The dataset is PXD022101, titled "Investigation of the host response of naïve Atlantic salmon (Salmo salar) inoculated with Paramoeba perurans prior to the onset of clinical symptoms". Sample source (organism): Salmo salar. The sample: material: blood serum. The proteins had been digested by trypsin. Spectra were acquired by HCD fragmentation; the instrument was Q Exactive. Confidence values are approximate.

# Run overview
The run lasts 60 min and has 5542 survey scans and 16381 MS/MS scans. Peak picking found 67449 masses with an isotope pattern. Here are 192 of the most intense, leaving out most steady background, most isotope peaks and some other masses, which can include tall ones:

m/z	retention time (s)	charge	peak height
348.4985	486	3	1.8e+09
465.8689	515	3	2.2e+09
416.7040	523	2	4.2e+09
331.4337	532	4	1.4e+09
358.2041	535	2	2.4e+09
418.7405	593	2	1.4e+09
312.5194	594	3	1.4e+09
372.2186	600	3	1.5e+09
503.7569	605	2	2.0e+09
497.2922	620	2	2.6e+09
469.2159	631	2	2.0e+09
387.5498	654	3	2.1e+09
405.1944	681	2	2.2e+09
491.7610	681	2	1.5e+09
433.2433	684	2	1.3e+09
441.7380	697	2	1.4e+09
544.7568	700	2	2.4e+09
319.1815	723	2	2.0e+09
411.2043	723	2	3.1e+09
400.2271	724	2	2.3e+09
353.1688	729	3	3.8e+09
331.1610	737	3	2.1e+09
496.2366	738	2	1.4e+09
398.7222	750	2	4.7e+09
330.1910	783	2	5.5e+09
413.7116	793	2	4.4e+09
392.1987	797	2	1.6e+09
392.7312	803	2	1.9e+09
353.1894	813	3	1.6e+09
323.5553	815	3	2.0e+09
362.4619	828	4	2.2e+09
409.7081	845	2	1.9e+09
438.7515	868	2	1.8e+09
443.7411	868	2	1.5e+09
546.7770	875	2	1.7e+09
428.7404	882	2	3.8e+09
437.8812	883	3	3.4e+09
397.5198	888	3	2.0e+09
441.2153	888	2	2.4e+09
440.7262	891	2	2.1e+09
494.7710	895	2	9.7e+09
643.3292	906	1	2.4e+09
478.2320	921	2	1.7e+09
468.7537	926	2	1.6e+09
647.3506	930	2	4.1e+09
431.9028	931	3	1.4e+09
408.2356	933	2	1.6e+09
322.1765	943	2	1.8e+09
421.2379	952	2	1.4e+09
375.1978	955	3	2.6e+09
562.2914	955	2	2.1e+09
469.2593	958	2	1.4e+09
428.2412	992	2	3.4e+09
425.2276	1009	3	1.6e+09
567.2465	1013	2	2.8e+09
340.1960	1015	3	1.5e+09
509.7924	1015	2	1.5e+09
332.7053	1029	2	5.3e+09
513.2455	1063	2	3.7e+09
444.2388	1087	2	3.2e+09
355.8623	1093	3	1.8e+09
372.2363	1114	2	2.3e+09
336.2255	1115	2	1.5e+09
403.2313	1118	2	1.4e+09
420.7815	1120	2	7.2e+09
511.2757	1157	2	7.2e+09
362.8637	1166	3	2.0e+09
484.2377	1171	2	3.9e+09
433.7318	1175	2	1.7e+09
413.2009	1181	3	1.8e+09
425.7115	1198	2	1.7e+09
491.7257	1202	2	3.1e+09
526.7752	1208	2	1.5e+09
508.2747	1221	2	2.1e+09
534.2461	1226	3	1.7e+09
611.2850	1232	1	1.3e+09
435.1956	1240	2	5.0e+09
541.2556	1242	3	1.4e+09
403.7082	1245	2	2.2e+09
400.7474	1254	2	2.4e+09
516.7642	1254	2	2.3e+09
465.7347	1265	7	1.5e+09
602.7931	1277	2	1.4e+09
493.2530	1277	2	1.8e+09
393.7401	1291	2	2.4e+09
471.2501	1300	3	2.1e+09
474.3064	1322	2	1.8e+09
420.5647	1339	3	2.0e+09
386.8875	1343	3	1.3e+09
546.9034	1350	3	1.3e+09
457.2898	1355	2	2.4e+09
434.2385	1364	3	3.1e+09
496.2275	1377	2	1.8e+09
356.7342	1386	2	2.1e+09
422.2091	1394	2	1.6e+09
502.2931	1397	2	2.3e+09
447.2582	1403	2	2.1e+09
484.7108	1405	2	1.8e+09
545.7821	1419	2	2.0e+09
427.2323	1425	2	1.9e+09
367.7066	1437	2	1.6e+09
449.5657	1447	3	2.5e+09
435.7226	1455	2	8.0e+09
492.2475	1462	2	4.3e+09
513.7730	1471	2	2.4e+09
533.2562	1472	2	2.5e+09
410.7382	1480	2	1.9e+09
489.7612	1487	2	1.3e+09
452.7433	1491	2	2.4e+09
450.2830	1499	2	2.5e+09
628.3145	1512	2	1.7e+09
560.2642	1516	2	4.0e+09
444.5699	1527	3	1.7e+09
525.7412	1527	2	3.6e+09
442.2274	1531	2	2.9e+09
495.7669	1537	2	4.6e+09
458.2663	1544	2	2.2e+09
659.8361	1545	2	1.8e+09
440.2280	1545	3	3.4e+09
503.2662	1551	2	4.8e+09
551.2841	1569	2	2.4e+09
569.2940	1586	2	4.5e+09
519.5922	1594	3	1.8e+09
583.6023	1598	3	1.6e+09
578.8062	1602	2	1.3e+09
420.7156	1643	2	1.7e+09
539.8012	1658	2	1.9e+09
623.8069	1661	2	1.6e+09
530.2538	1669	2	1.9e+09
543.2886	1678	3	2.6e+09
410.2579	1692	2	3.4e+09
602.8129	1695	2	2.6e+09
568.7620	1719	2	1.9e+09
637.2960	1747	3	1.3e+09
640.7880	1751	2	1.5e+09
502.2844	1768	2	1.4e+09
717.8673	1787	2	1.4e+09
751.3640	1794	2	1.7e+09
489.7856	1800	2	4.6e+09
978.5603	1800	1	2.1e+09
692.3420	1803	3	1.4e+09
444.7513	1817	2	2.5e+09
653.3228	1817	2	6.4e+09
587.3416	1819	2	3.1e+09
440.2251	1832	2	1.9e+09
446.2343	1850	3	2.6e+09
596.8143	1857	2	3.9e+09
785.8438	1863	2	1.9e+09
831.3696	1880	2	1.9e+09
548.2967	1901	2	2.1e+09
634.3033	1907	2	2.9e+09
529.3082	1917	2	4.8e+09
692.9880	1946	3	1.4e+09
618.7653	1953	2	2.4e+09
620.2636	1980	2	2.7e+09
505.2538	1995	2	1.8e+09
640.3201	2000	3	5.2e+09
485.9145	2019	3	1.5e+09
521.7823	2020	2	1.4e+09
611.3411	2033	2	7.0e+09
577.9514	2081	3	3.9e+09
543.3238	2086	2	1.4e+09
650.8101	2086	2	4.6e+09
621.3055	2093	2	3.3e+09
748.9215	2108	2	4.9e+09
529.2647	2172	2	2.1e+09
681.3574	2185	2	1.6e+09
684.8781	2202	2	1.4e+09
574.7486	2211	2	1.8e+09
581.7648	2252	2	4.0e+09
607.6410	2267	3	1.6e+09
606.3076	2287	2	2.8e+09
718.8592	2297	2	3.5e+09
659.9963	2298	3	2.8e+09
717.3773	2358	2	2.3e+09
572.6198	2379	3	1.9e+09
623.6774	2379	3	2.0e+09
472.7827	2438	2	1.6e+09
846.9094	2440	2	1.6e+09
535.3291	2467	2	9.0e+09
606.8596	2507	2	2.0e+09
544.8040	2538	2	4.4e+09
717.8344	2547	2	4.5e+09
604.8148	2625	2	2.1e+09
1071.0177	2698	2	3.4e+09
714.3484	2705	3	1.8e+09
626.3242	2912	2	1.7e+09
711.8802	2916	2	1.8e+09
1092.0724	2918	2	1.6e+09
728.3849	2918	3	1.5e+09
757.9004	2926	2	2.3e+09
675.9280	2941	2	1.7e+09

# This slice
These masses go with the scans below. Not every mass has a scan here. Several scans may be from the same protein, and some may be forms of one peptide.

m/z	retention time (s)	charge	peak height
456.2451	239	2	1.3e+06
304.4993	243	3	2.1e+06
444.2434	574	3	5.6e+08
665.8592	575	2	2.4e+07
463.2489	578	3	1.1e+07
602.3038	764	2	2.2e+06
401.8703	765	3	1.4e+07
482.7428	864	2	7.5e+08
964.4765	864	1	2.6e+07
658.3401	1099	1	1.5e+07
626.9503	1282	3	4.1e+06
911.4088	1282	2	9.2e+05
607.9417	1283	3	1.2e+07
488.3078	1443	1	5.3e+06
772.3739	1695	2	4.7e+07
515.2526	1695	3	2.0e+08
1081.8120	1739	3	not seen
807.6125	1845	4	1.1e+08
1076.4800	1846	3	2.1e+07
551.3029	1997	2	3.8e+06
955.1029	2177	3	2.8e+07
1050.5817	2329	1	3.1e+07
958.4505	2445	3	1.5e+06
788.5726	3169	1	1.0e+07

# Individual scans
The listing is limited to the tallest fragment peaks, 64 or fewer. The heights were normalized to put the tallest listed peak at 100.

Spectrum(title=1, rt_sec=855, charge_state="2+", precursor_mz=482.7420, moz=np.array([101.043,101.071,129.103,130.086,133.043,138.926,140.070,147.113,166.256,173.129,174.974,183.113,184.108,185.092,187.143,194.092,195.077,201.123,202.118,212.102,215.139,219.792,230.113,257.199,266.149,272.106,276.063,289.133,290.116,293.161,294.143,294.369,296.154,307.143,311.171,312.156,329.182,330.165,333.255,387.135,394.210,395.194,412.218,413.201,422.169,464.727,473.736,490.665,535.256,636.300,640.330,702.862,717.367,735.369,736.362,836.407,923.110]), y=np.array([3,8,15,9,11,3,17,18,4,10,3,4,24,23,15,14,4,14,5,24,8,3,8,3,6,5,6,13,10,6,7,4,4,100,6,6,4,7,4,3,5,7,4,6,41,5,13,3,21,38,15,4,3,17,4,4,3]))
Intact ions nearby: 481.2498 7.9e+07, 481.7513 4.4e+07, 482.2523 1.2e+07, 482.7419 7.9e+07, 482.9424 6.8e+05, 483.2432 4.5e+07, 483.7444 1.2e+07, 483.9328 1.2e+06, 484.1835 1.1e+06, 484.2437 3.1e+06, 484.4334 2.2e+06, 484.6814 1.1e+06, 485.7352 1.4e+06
Explained peaks: 147.113 y1 +K, 307.143 y2 +C(+57.02), 422.169 y3 +D, 535.256 y4 +I, 636.300 y5 +T, 735.369 y6 +V, 230.113 b2 +QT, 329.182 b3 +V, 129.103 y1-H2O, 130.086 y1-NH3, 289.133 y2-H2O, 290.116 y2-NH3, 212.102 b2-H2O, 311.171 b3-H2O, 312.156 b3-NH3, 412.218 b4-H2O, 413.201 b4-NH3, 640.330 b6-H2O, 101.071 a1, 202.118 a2, 473.736 p-H2O²⁺, 173.129 internal TV-CO, 183.113 internal TV-H2O, 187.143 internal TI-CO, 201.123 internal TV, 215.139 internal TI, 276.063 internal DC(+57.02), 330.165 internal TID, 133.043 imm(C(cam))
Peptide candidates:
1. QTVTIDC(+57.02)K (0.99)
Protein: Complement factor H (LOC106595673, A0ABM3CBC1)

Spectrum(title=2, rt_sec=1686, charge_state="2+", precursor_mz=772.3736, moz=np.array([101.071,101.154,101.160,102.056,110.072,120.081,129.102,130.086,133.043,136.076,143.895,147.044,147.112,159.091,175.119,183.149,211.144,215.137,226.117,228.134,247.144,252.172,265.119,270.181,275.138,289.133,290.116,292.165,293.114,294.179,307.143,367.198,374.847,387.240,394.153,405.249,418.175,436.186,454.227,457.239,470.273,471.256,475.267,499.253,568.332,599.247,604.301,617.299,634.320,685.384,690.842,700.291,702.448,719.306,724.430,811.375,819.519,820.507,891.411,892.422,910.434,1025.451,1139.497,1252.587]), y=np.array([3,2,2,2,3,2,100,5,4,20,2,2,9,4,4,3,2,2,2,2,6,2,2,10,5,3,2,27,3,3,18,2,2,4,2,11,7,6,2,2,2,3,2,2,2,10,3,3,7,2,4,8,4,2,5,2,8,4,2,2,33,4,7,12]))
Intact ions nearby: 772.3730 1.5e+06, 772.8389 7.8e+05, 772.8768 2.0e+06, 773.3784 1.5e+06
Explained peaks: 147.112 y1 +K, 307.143 y2 +C(+57.02), 436.186 y3 +E, 599.247 y4 +Y, 700.291 y5 +T, 910.434 y7 +PL, 1025.451 y8 +D, 1139.497 y9 +N, 1252.587 y10 +I, 690.842 y11²⁺ +K, 292.165 b2 +YK, 405.249 b3 +I, 634.320 b5 +ND, 129.102 y1-H2O, 130.086 y1-NH3, 289.133 y2-H2O, 290.116 y2-NH3, 418.175 y3-H2O, 892.422 y7-H2O, 275.138 b2-NH3, 387.240 b3-H2O, 617.299 b5-NH3, 183.149 internal PL-CO, 211.144 internal PL, 215.137 internal LT, 228.134 internal IN, 265.119 internal TY, 293.114 internal YE, 471.256 internal KIND, 604.301 internal PLTYE, 102.056 imm(E), 133.043 imm(C(cam)), 136.076 imm(Y)
Peptide candidates:
1. YKINDPLTYEC(+57.02)K (0.99)
Protein: Complement factor H (LOC106595673, A0ABM3CBC1)

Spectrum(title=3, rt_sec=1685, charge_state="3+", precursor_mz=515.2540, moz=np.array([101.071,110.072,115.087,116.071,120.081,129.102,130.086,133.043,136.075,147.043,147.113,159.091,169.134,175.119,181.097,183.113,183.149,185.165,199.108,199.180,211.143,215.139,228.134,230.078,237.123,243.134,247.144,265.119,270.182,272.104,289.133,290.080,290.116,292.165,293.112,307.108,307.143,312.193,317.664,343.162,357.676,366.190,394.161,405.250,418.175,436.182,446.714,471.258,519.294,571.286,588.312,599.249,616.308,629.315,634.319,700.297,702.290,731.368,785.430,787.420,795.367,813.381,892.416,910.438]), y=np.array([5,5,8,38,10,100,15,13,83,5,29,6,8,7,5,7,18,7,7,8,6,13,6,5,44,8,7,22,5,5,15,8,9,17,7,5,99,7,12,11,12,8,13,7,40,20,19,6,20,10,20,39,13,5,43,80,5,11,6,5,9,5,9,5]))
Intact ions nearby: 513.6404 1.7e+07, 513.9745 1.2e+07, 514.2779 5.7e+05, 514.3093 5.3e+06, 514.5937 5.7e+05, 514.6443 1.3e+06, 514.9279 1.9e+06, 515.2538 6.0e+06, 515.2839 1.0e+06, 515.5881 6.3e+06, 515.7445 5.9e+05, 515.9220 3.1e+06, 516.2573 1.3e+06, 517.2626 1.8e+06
Same neutral mass as scan 2, in a different charge state and at about the same time. The peaks in common include that scan's b3, b5, y1, y2, y3, y4, y5 and y7.
Explained peaks: 147.113 y1 +K, 307.143 y2 +C(+57.02), 436.182 y3 +E, 599.249 y4 +Y, 700.297 y5 +T, 813.381 y6 +L, 910.438 y7 +P, 292.165 b2 +YK, 405.250 b3 +I, 519.294 b4 +N, 634.319 b5 +D, 317.664 b5²⁺, 731.368 b6 +P, 366.190 b6²⁺, 129.102 y1-H2O, 130.086 y1-NH3, 289.133 y2-H2O, 290.116 y2-NH3, 418.175 y3-H2O, 795.367 y6-H2O, 892.416 y7-H2O, 446.714 y7-H2O²⁺, 616.308 b5-H2O, 357.676 b6-NH3²⁺, 183.149 internal PL-CO, 211.143 internal PL, 215.139 internal LT, 228.134 internal IN, 230.078 internal ND, 237.123 internal TY-CO, 265.119 internal TY, 290.080 internal EC(+57.02), 293.112 internal YE, 312.193 internal PLT, 343.162 internal IND, 394.161 internal TYE, 471.258 internal KIND, 133.043 imm(C(cam)), 136.075 imm(Y)
Peptide candidates:
1. YKINDPLTYEC(+57.02)K (0.99)
Protein: Complement factor H (LOC106595673, A0ABM3CBC1)

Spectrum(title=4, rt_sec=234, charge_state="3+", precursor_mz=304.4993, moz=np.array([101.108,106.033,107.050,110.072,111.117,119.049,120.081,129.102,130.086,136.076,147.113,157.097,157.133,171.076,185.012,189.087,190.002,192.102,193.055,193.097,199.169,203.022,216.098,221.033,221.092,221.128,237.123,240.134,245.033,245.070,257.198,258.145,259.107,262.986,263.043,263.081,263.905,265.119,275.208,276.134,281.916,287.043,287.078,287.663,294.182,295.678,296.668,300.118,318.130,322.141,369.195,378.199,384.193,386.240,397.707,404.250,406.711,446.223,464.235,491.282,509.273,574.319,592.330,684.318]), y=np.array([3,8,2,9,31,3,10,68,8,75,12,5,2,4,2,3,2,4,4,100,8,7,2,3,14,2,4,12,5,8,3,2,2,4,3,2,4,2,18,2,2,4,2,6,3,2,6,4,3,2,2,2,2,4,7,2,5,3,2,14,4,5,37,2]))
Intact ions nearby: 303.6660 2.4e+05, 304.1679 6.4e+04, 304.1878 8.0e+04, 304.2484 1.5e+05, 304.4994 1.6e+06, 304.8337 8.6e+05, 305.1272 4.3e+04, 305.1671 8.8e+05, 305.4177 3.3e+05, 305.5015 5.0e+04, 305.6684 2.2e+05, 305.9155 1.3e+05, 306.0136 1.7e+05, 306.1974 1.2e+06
Explained peaks: 147.113 y1 +K, 275.208 y2 +K, 404.250 y3 +E, 491.282 y4 +S, 592.330 y5 +T, 296.668 y5²⁺, 378.199 y6²⁺ +Y, 406.711 y7²⁺ +G, 157.097 b2 +VG, 130.086 y1-NH3, 257.198 y2-H2O, 386.240 y3-H2O, 574.319 y5-H2O, 287.663 y5-H2O²⁺, 369.195 y6-H2O²⁺, 397.707 y7-H2O²⁺, 129.102 a2, 171.076 internal TS-H2O, 189.087 internal TS, 193.097 internal GY-CO, 221.092 internal GY, 237.123 internal YT-CO, 240.134 internal EK-H2O, 258.145 internal EK, 265.119 internal YT, 300.118 internal TSE-H2O, 318.130 internal TSE, 322.141 internal GYT, 446.223 internal TSEK, 101.108 imm(K), 136.076 imm(Y)
Peptide candidates:
1. VGYTSEKK (0.99)
Protein: Complement factor H (LOC106595673, A0ABM3CBC1)

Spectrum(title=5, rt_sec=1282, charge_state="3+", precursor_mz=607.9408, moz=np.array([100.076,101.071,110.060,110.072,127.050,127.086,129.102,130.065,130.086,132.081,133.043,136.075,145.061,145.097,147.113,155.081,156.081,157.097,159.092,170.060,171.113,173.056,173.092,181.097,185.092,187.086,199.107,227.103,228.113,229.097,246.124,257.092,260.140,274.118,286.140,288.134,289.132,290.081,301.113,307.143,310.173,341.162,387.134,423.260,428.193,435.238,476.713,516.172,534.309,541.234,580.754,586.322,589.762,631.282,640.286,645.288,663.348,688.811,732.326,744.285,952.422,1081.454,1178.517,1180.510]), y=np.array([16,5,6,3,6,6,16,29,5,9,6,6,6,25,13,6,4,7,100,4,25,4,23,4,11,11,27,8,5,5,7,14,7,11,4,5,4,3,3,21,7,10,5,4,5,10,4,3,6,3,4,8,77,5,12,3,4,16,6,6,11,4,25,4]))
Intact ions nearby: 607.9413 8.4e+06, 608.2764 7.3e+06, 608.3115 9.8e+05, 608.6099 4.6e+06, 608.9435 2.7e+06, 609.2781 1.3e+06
Explained peaks: 147.113 y1 +K, 307.143 y2 +C(+57.02), 435.238 y3 +K, 534.309 y4 +V, 663.348 y5 +E, 952.422 y7 +C(+57.02)E, 476.713 y7²⁺, 1081.454 y8 +E, 541.234 y8²⁺, 1178.517 y9 +P, 589.762 y9²⁺, 640.286 y10²⁺ +T, 688.811 y11²⁺ +P, 732.326 y12²⁺ +S, 173.092 b2 +AT, 129.102 y1-H2O, 130.086 y1-NH3, 289.132 y2-H2O, 580.754 y9-H2O²⁺, 631.282 y10-H2O²⁺, 155.081 b2-H2O, 341.162 b3-H2O, 428.193 b4-H2O, 145.097 a2, 157.097 internal SP-CO, 171.113 internal PT-CO, 181.097 internal PT-H2O, 185.092 internal SP, 199.107 internal PT, 227.103 internal PE, 246.124 internal WS-CO, 260.140 internal TW-CO, 274.118 internal WS, 286.140 internal SPT, 288.134 internal TW, 290.081 internal EC(+57.02), 387.134 internal PEC(+57.02), 516.172 internal PEC(+57.02)E, 744.285 internal PEC(+57.02)EEV, 133.043 imm(C(cam)), 159.092 imm(W)
Peptide candidates:
1. ATWSPTPEC(+57.02)EEVKC(+57.02)K (0.99)
Protein: Complement factor H (LOC106595673, A0ABM3CBC1)

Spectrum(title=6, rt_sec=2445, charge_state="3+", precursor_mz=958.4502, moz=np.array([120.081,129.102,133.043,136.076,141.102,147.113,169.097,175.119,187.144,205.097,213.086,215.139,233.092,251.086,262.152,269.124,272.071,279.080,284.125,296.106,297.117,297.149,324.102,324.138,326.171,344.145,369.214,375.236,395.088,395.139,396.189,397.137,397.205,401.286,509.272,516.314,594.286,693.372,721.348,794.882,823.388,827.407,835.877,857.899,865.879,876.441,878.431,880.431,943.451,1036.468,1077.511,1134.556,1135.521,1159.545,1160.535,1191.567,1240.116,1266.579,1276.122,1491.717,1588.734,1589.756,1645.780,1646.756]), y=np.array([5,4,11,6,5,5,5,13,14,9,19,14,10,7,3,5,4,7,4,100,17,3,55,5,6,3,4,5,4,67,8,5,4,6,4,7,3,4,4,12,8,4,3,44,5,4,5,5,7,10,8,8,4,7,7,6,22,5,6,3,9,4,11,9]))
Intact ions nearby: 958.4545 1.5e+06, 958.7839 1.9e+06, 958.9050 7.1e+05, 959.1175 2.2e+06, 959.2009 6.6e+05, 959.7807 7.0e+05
Explained peaks: 175.119 y1 +R, 401.286 y3 +IL, 516.314 y4 +D, 1266.579 y10, 1491.717 y12 +PK, 1588.734 y13 +P, 794.882 y13²⁺, 1645.780 y14 +G, 823.388 y14²⁺, 1077.511 y20²⁺, 1191.567 y22²⁺ +DI, 1240.116 y23²⁺ +P, 324.102 b2 +C(+57.02)Y, 395.139 b3 +A, 1589.756 b16-H2O, 133.043 a1, 296.106 a2, 141.102 internal AP-CO, 169.097 internal AP, 213.086 internal PD, 284.125 internal APD, 297.117 internal AN(-17.03)GA, 326.171 internal PDI, 344.145 internal DDI, 397.205 internal APDI, 136.076 imm(Y)
Peptide candidates:
1. C(+57.02)YAPDIAN(-17.03)GAVIGPPKDNYNEDDILR (0.35)
Protein: Complement factor H (LOC106595673, A0ABM3CBC1), if the peptide is right

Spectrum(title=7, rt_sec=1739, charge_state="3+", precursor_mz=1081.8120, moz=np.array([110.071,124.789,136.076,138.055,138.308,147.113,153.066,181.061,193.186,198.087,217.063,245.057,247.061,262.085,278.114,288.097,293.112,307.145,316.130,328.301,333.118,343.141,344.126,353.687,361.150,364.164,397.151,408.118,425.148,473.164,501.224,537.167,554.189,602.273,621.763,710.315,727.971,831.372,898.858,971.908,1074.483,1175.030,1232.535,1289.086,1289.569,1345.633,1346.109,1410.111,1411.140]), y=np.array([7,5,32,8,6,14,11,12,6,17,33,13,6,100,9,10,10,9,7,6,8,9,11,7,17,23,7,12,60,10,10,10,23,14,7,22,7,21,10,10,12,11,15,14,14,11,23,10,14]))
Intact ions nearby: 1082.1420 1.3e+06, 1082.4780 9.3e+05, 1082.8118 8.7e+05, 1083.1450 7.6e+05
Explained peaks: 147.113 y1 +K, 307.145 y2 +C(+57.02), 364.164 y3 +G, 501.224 y4 +H, 602.273 y5 +T, 831.372 y7 +TQ, 1074.483 y9 +GW, 1289.569 y11 +TN, 1175.030 y21²⁺, 1232.535 y22²⁺ +D, 1289.086 y23²⁺ +L, 1345.633 y24²⁺ +L, 262.085 b2 +M(+15.99)N, 425.148 b3 +Y, 554.189 b4 +E, 198.087 b2-CH4SO, 245.057 b2-NH3, 361.150 b3-CH4SO, 408.118 b3-NH3, 537.167 b4-NH3, 397.151 a3, 278.114 internal NY, 293.112 internal YE, 110.071 imm(H), 136.076 imm(Y)
Peptide candidates:
1. M(+15.99)NYELLDSNARPTATC(+57.02)TTNGWTQTHGC(+57.02)K (0.99)
Protein: Complement factor H (LOC106595673, A0ABM3CBC1)

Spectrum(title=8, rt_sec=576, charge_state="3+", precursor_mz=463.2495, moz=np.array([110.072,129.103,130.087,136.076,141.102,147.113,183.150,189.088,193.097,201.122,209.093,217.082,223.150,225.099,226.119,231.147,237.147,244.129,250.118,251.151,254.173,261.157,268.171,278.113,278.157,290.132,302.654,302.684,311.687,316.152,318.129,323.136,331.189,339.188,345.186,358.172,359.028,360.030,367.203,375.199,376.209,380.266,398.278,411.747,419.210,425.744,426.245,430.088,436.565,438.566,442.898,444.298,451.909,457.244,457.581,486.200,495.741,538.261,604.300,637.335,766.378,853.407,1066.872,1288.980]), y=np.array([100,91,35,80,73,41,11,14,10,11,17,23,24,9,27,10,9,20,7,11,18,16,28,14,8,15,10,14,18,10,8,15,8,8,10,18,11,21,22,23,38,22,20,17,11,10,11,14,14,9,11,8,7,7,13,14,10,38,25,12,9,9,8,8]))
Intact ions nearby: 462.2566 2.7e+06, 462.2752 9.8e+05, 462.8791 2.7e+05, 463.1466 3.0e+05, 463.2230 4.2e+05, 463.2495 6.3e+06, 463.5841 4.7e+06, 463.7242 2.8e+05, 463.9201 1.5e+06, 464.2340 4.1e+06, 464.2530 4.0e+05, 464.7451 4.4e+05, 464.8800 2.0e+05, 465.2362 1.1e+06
Explained peaks: 147.113 y1 +K, 261.157 y2 +N, 375.199 y3 +N, 538.261 y4 +Y, 637.335 y5 +V, 766.378 y6 +E, 853.407 y7 +S, 495.741 y8²⁺ +H, 398.278 b3 +(+57.02)-KVL, 268.171 b4²⁺ +H, 311.687 b5²⁺ +S, 376.209 b6²⁺ +E, 425.744 b7²⁺ +V, 129.103 y1-H2O, 130.087 y1-NH3, 244.129 y2-NH3, 358.172 y3-NH3, 380.266 b3-H2O, 302.684 b5-H2O²⁺, 367.203 b6-H2O²⁺, 457.244 p-H2O³⁺, 457.581 p-NH3³⁺, 189.088 internal SE-CO, 217.082 internal SE, 225.099 internal HS, 250.118 internal YN-CO, 251.151 internal LH, 278.113 internal YN, 316.152 internal SEV, 110.072 imm(H), 136.076 imm(Y)
Peptide candidates:
1. (+57.02)-KVLHSEVYNNK (0.40)
2. K(+57.02)VLHSEVYNNK (0.30)
Protein: Complement factor H (LOC106595673, A0ABM3CBC1), if the peptide is right

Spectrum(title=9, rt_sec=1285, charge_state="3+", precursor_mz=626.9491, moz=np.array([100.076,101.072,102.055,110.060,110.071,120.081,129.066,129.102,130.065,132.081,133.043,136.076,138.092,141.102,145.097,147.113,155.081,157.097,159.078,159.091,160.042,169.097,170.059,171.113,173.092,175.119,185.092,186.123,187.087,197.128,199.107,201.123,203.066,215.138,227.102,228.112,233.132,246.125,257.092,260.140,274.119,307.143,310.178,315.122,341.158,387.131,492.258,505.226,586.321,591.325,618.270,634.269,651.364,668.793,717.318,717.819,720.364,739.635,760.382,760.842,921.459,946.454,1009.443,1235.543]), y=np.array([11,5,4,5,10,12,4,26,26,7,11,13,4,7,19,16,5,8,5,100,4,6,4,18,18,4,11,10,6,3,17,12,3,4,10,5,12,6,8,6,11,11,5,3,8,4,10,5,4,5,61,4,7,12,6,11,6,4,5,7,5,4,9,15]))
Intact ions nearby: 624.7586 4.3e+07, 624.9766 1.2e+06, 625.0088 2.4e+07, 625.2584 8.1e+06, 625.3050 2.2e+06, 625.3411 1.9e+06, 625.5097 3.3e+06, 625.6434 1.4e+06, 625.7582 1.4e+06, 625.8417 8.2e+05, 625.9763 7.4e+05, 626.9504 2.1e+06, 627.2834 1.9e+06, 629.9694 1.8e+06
Compared with scan 5, the neutral mass is about 57.02 Da heavier. The peaks in common include scan 5's b2, y1 and y2. Moved by the same mass, divided by the ion's charge: that scan's y3 to 492.258, y4 to 591.325, y5 to 720.364, y7 to 1009.443, y7²⁺ to 505.226.
Explained peaks: 147.113 y1 +K, 307.143 y2 +C(+57.02), 492.258 y3 +K(+57.02), 591.325 y4 +V, 720.364 y5 +E, 1009.443 y7 +C(+57.02)E, 505.226 y7²⁺, 1235.543 y9 +PE, 618.270 y9²⁺, 668.793 y10²⁺ +T, 717.318 y11²⁺ +P, 760.842 y12²⁺ +S, 173.092 b2 +AT, 129.102 y1-H2O, 155.081 b2-H2O, 341.158 b3-H2O, 145.097 a2, 157.097 internal SP-CO, 171.113 internal PT-CO, 185.092 internal SP, 199.107 internal PT, 227.102 internal PE, 246.125 internal WS-CO, 274.119 internal WS, 387.131 internal PEC(+57.02), 102.055 imm(E), 133.043 imm(C(cam)), 159.091 imm(W), 717.819 y11²⁺ iso1
Peptide candidates:
1. ATWSPTPEC(+57.02)EEVK(+57.02)C(+57.02)K (0.90)
Protein: Complement factor H (LOC106595673, A0ABM3CBC1)

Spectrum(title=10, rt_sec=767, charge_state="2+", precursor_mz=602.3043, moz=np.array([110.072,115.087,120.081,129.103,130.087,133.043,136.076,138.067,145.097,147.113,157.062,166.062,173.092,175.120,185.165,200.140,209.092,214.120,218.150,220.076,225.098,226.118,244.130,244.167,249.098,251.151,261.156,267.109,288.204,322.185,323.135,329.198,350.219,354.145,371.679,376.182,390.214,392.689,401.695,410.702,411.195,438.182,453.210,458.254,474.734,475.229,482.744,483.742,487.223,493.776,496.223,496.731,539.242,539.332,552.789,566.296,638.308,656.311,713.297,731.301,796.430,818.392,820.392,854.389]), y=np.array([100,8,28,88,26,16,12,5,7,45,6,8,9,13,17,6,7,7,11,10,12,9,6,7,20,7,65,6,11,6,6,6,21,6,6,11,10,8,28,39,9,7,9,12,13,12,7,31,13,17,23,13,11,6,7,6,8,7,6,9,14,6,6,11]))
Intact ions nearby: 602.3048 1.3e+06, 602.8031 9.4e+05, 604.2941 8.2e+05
Explained peaks: 147.113 y1 +K, 261.156 y2 +N, 376.182 y3 +N(+0.98), 539.242 y4 +Y, 638.308 y5 +V, 854.389 y7 +SE, 496.223 y8²⁺ +H, 350.219 b3 +VLH, 566.296 b5 +SE, 129.103 y1-H2O, 130.087 y1-NH3, 244.130 y2-NH3, 487.223 y8-H2O²⁺, 185.165 a2, 453.210 internal HSEV, 110.072 imm(H), 136.076 imm(Y)
Peptide candidates:
1. VLHSEVYN(+0.98)NK (0.95)
Protein: Complement factor H (LOC106595673, A0ABM3CBC1)

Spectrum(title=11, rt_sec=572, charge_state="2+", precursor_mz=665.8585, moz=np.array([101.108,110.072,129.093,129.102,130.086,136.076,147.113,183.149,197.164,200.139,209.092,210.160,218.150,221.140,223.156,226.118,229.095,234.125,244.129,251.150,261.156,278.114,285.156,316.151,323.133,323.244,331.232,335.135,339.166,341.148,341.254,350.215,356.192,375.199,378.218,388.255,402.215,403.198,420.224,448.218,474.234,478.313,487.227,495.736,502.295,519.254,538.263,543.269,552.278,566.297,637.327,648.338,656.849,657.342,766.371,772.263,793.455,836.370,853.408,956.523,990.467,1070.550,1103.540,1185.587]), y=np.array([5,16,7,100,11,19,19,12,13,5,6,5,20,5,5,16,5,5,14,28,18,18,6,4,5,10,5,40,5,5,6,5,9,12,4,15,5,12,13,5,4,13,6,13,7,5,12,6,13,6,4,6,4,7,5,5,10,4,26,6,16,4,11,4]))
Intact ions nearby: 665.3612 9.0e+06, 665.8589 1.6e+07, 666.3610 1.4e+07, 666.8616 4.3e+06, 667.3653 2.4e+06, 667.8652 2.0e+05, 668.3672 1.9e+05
Explained peaks: 147.113 y1 +K, 261.156 y2 +N, 375.199 y3 +N, 538.263 y4 +Y, 637.327 y5 +V, 766.371 y6 +E, 853.408 y7 +S, 990.467 y8 +H, 495.736 y8²⁺, 1103.540 y9 +L, 552.278 y9²⁺, 341.254 b3 +KVL, 478.313 b4 +H, 793.455 b7 +SEV, 956.523 b8 +Y, 1070.550 b9 +N, 129.102 y1-H2O, 130.086 y1-NH3, 244.129 y2-NH3, 836.370 y7-NH3, 487.227 y8-NH3²⁺, 543.269 y9-H2O²⁺, 1185.587 y10-NH3, 210.160 b2-H2O, 323.244 b3-H2O, 101.108 a1, 656.849 p-H2O²⁺, 657.342 p-NH3²⁺, 223.156 internal LH-CO, 229.095 internal NN, 251.150 internal LH, 278.114 internal YN, 316.151 internal SEV, 110.072 imm(H), 136.076 imm(Y)
Peptide candidates:
1. KVLHSEVYNNK (0.99)
Protein: Complement factor H (LOC106595673, A0ABM3CBC1)

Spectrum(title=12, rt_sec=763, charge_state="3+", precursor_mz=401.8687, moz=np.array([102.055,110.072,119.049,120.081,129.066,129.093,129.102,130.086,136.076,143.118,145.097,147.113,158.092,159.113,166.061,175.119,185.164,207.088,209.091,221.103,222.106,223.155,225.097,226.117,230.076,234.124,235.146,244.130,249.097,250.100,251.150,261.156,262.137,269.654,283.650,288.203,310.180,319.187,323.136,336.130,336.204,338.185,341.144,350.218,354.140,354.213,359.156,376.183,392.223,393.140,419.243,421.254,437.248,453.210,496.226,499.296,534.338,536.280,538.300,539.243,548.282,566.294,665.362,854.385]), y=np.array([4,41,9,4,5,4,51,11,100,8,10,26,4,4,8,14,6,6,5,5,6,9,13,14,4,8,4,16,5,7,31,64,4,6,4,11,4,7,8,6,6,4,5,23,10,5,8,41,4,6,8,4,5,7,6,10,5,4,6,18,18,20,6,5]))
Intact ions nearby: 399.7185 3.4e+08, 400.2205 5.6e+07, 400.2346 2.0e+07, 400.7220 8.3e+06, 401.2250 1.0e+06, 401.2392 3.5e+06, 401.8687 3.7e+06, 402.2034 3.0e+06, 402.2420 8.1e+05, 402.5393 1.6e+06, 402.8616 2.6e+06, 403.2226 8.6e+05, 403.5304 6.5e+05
Same neutral mass as scan 10, in a different charge state and at about the same time. Shared peaks include scan 10's b3, b5, y1, y2, y3, y4, y7 and y8²⁺.
Explained peaks: 147.113 y1 +K, 261.156 y2 +N, 376.183 y3 +N(+0.98), 539.243 y4 +Y, 854.385 y7 +SEV, 496.226 y8²⁺ +H, 350.218 b3 +VLH, 437.248 b4 +S, 566.294 b5 +E, 283.650 b5²⁺, 665.362 b6 +V, 129.102 y1-H2O, 130.086 y1-NH3, 244.130 y2-NH3, 359.156 y3-NH3, 419.243 b4-H2O, 548.282 b5-H2O, 185.164 a2, 538.300 a5, 207.088 internal HS-H2O, 223.155 internal LH-CO, 225.097 internal HS, 230.076 internal N(+0.98)N, 251.150 internal LH, 336.130 internal HSE-H2O, 354.140 internal HSE, 393.140 internal YN(+0.98)N, 453.210 internal HSEV, 102.055 imm(E), 110.072 imm(H), 136.076 imm(Y)
Peptide candidates:
1. VLHSEVYN(+0.98)NK (0.80)
2. VLHSEVYNN(+0.98)K (0.10)
Protein: Complement factor H (LOC106595673, A0ABM3CBC1)

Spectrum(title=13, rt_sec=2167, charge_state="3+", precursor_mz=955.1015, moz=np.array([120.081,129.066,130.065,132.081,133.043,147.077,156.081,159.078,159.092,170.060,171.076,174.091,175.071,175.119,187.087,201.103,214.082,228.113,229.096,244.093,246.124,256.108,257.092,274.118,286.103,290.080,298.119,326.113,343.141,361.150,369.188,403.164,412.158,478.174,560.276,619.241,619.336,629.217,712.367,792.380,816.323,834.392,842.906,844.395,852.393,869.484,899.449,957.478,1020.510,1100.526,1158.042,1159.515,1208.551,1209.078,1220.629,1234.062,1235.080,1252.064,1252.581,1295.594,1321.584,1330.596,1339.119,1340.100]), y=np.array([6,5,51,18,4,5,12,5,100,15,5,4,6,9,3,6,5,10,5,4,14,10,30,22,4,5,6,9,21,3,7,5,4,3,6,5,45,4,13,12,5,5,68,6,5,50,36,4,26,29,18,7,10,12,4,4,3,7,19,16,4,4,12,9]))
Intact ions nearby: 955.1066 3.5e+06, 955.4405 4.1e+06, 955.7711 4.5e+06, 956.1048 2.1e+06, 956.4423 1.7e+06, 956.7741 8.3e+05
Explained peaks: 175.119 y1 +R, 560.276 y5, 869.484 y8 +PLV, 619.336 y11²⁺ +PRD, 712.367 y13²⁺ +GE, 792.380 y14²⁺ +C(+57.02), 842.906 y15²⁺ +T, 899.449 y16²⁺ +I, 1020.510 y18²⁺ +EL, 1100.526 y19²⁺ +C(+57.02), 1158.042 y20²⁺ +D, 1295.594 y23²⁺ +SST, 1339.119 y24²⁺ +S, 274.118 b2 +WS, 361.150 b3 +S, 369.188 y3-NH3, 1220.629 y11-NH3, 834.392 y15-NH3²⁺, 1330.596 y24-NH3²⁺, 256.108 b2-H2O, 343.141 b3-H2O, 246.124 a2, 147.077 internal SS-CO, 175.071 internal SS, 290.080 internal C(+57.02)E, 403.164 internal C(+57.02)EL, 133.043 imm(C(cam)), 159.092 imm(W)
Peptide candidates:
1. WSSSTDC(+57.02)ELITC(+57.02)GEPRDPLVSSPNR (0.99)
Protein: Complement factor H (LOC106595673, A0ABM3CBC1)

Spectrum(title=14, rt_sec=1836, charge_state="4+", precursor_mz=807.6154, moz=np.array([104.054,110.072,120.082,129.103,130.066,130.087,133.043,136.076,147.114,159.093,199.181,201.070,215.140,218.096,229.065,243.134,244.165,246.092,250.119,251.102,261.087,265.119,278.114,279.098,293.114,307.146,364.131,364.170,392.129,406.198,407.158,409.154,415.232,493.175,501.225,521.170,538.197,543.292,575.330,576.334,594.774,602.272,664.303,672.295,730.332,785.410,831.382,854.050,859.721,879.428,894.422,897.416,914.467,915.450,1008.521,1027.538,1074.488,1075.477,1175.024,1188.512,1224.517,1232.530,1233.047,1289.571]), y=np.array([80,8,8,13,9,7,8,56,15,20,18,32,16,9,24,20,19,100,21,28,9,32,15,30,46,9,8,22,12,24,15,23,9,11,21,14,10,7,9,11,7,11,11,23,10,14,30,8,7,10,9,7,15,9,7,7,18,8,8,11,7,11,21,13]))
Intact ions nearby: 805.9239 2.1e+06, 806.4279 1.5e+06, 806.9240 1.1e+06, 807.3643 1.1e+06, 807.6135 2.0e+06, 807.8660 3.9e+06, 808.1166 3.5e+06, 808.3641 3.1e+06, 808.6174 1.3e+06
Relative to scan 7, this peptide measures about 15.98 Da lighter. Recurring here: scan 7's y3, y4, y5, y7, y9, y11, y21²⁺ and y22²⁺. Shifted by that mass: that scan's b4 to 538.197.
Explained peaks: 147.114 y1 +K, 307.146 y2 +C(+57.02), 364.170 y3 +G, 501.225 y4 +H, 602.272 y5 +T, 730.332 y6 +Q, 831.382 y7 +T, 1074.488 y9 +GW, 1188.512 y10 +N, 594.774 y10²⁺, 1289.571 y11 +T, 1175.024 y21²⁺, 1232.530 y22²⁺ +D, 859.721 y23³⁺ +L, 897.416 y24³⁺ +L, 246.092 b2 +MN, 409.154 b3 +Y, 538.197 b4 +E, 129.103 y1-H2O, 130.087 y1-NH3, 229.065 b2-NH3, 392.129 b3-NH3, 521.170 b4-NH3, 218.096 a2, 215.140 internal EL-CO, 243.134 internal EL, 250.119 internal NY-CO, 265.119 internal YE-CO, 278.114 internal NY, 293.114 internal YE, 406.198 internal YEL, 407.158 internal NYE, 104.054 imm(M), 110.072 imm(H), 133.043 imm(C(cam)), 136.076 imm(Y), 159.093 imm(W)
Peptide candidates:
1. MNYELLDSNARPTATC(+57.02)TTNGWTQTHGC(+57.02)K (0.99)
Protein: Complement factor H (LOC106595673, A0ABM3CBC1)

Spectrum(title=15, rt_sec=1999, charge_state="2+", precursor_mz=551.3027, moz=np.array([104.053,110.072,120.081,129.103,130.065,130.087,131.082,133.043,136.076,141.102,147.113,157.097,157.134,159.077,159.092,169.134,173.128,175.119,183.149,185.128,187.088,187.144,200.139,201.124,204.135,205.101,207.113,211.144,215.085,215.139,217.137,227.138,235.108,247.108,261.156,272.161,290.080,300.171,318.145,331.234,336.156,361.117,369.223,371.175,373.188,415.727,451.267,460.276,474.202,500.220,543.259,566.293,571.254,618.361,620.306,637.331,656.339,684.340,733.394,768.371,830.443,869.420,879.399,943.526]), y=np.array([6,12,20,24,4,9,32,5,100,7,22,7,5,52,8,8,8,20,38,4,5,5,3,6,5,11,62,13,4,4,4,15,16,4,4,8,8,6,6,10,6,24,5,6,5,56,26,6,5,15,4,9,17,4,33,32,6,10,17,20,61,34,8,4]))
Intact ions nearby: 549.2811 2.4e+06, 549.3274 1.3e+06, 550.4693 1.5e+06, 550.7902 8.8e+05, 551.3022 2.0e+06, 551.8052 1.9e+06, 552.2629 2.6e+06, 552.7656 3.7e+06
Explained peaks: 147.113 y1 +K, 331.234 y3 +AL, 460.276 y4 +E, 620.306 y5 +C(+57.02), 733.394 y6 +I, 830.443 y7 +P, 415.727 y7²⁺, 943.526 y8 +L, 159.077 b2 +SA, 272.161 b3 +L, 129.103 y1-H2O, 130.087 y1-NH3, 131.082 a2, 361.117 internal C(+57.02)EA, 371.175 internal PIC(+57.02), 474.202 internal IC(+57.02)EA, 500.220 internal PIC(+57.02)E, 571.254 internal PIC(+57.02)EA, 684.340 internal PIC(+57.02)EAL, 133.043 imm(C(cam))
Peptide candidates:
1. SALPIC(+57.02)EALK (0.99)
Protein: Complement factor H (LOC106595673, A0ABM3CBC1)

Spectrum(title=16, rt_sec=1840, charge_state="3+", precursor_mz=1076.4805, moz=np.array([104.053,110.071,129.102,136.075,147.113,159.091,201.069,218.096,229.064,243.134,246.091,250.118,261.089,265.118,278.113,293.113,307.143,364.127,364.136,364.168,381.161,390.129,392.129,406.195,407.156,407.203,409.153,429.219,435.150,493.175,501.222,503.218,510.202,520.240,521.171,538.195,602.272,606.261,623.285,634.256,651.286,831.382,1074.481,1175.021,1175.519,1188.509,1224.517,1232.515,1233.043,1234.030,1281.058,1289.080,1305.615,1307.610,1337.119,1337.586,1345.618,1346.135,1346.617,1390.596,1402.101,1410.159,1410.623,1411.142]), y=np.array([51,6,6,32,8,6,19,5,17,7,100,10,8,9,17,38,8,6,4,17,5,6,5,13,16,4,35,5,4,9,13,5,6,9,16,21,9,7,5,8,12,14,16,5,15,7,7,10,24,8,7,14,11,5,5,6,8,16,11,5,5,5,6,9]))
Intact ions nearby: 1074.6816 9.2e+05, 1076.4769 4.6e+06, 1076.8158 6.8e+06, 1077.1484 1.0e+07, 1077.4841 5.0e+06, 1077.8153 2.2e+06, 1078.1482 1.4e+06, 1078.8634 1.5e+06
Same neutral mass as scan 14, in a different charge state and at about the same time. Recurring here: that scan's y2, y3, y4, y5, y7, y9, y10 and y21²⁺.
Explained peaks: 147.113 y1 +K, 307.143 y2 +C(+57.02), 364.168 y3 +G, 501.222 y4 +H, 602.272 y5 +T, 831.382 y7 +TQ, 1074.481 y9 +GW, 1188.509 y10 +N, 1390.596 y12 +TT, 1175.021 y21²⁺, 1289.080 y23²⁺ +LD, 1345.618 y24²⁺ +L, 1410.159 y25²⁺ +E, 246.091 b2 +MN, 409.153 b3 +Y, 538.195 b4 +E, 651.286 b5 +L, 1307.610 b11, 129.102 y1-H2O, 1337.119 y24-NH3²⁺, 229.064 b2-NH3, 392.129 b3-NH3, 521.171 b4-NH3, 634.256 b5-NH3, 218.096 a2, 381.161 a3, 510.202 a4, 623.285 a5, 243.134 internal EL, 250.118 internal NY-CO, 265.118 internal YE-CO, 278.113 internal NY, 293.113 internal YE, 406.195 internal YEL, 407.156 internal NYE, 429.219 internal SNAR, 520.240 internal NYEL, 104.053 imm(M), 110.071 imm(H), 136.075 imm(Y), 159.091 imm(W)
Peptide candidates:
1. MNYELLDSNARPTATC(+57.02)TTNGWTQTHGC(+57.02)K (0.99)
Protein: Complement factor H (LOC106595673, A0ABM3CBC1)

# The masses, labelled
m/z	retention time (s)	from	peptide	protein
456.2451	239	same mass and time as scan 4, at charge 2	VGYTSEKK	Complement factor H (A0ABM3CBC1)
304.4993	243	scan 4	VGYTSEKK	Complement factor H (A0ABM3CBC1)
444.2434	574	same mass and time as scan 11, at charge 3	KVLHSEVYNNK	Complement factor H (A0ABM3CBC1)
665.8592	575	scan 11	KVLHSEVYNNK	Complement factor H (A0ABM3CBC1)
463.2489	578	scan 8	(+57.02)-KVLHSEVYNNK (only a guess)	Complement factor H (A0ABM3CBC1), if the peptide is right
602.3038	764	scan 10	VLHSEVYN(+0.98)NK	Complement factor H (A0ABM3CBC1)
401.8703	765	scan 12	VLHSEVYN(+0.98)NK (site uncertain)	Complement factor H (A0ABM3CBC1)
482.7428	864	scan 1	QTVTIDC(+57.02)K	Complement factor H (A0ABM3CBC1)
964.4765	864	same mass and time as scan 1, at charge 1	QTVTIDC(+57.02)K	Complement factor H (A0ABM3CBC1)
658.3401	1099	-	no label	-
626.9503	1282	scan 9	ATWSPTPEC(+57.02)EEVK(+57.02)C(+57.02)K	Complement factor H (A0ABM3CBC1)
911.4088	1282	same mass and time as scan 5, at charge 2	ATWSPTPEC(+57.02)EEVKC(+57.02)K	Complement factor H (A0ABM3CBC1)
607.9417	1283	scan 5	ATWSPTPEC(+57.02)EEVKC(+57.02)K	Complement factor H (A0ABM3CBC1)
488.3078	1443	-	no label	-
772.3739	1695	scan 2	YKINDPLTYEC(+57.02)K	Complement factor H (A0ABM3CBC1)
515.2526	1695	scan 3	YKINDPLTYEC(+57.02)K	Complement factor H (A0ABM3CBC1)
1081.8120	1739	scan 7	M(+15.99)NYELLDSNARPTATC(+57.02)TTNGWTQTHGC(+57.02)K	Complement factor H (A0ABM3CBC1)
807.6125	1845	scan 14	MNYELLDSNARPTATC(+57.02)TTNGWTQTHGC(+57.02)K	Complement factor H (A0ABM3CBC1)
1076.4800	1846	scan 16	MNYELLDSNARPTATC(+57.02)TTNGWTQTHGC(+57.02)K	Complement factor H (A0ABM3CBC1)
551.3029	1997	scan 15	SALPIC(+57.02)EALK	Complement factor H (A0ABM3CBC1)
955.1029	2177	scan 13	WSSSTDC(+57.02)ELITC(+57.02)GEPRDPLVSSPNR	Complement factor H (A0ABM3CBC1)
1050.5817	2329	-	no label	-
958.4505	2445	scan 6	C(+57.02)YAPDIAN(-17.03)GAVIGPPKDNYNEDDILR (only a guess)	Complement factor H (A0ABM3CBC1), if the peptide is right
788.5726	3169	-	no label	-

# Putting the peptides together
- Scans 1, 2, 3, 4, 5, 7, 9, 10, 11, 12, 13, 14, 15 and 16: 9 peptides of Complement factor H (LOC106595673, A0ABM3CBC1). These scans cover residues 138-147, 258-272, 325-349, 412-451 and 531-557 of its 825 residues. Scans 6 and 8 may belong here too.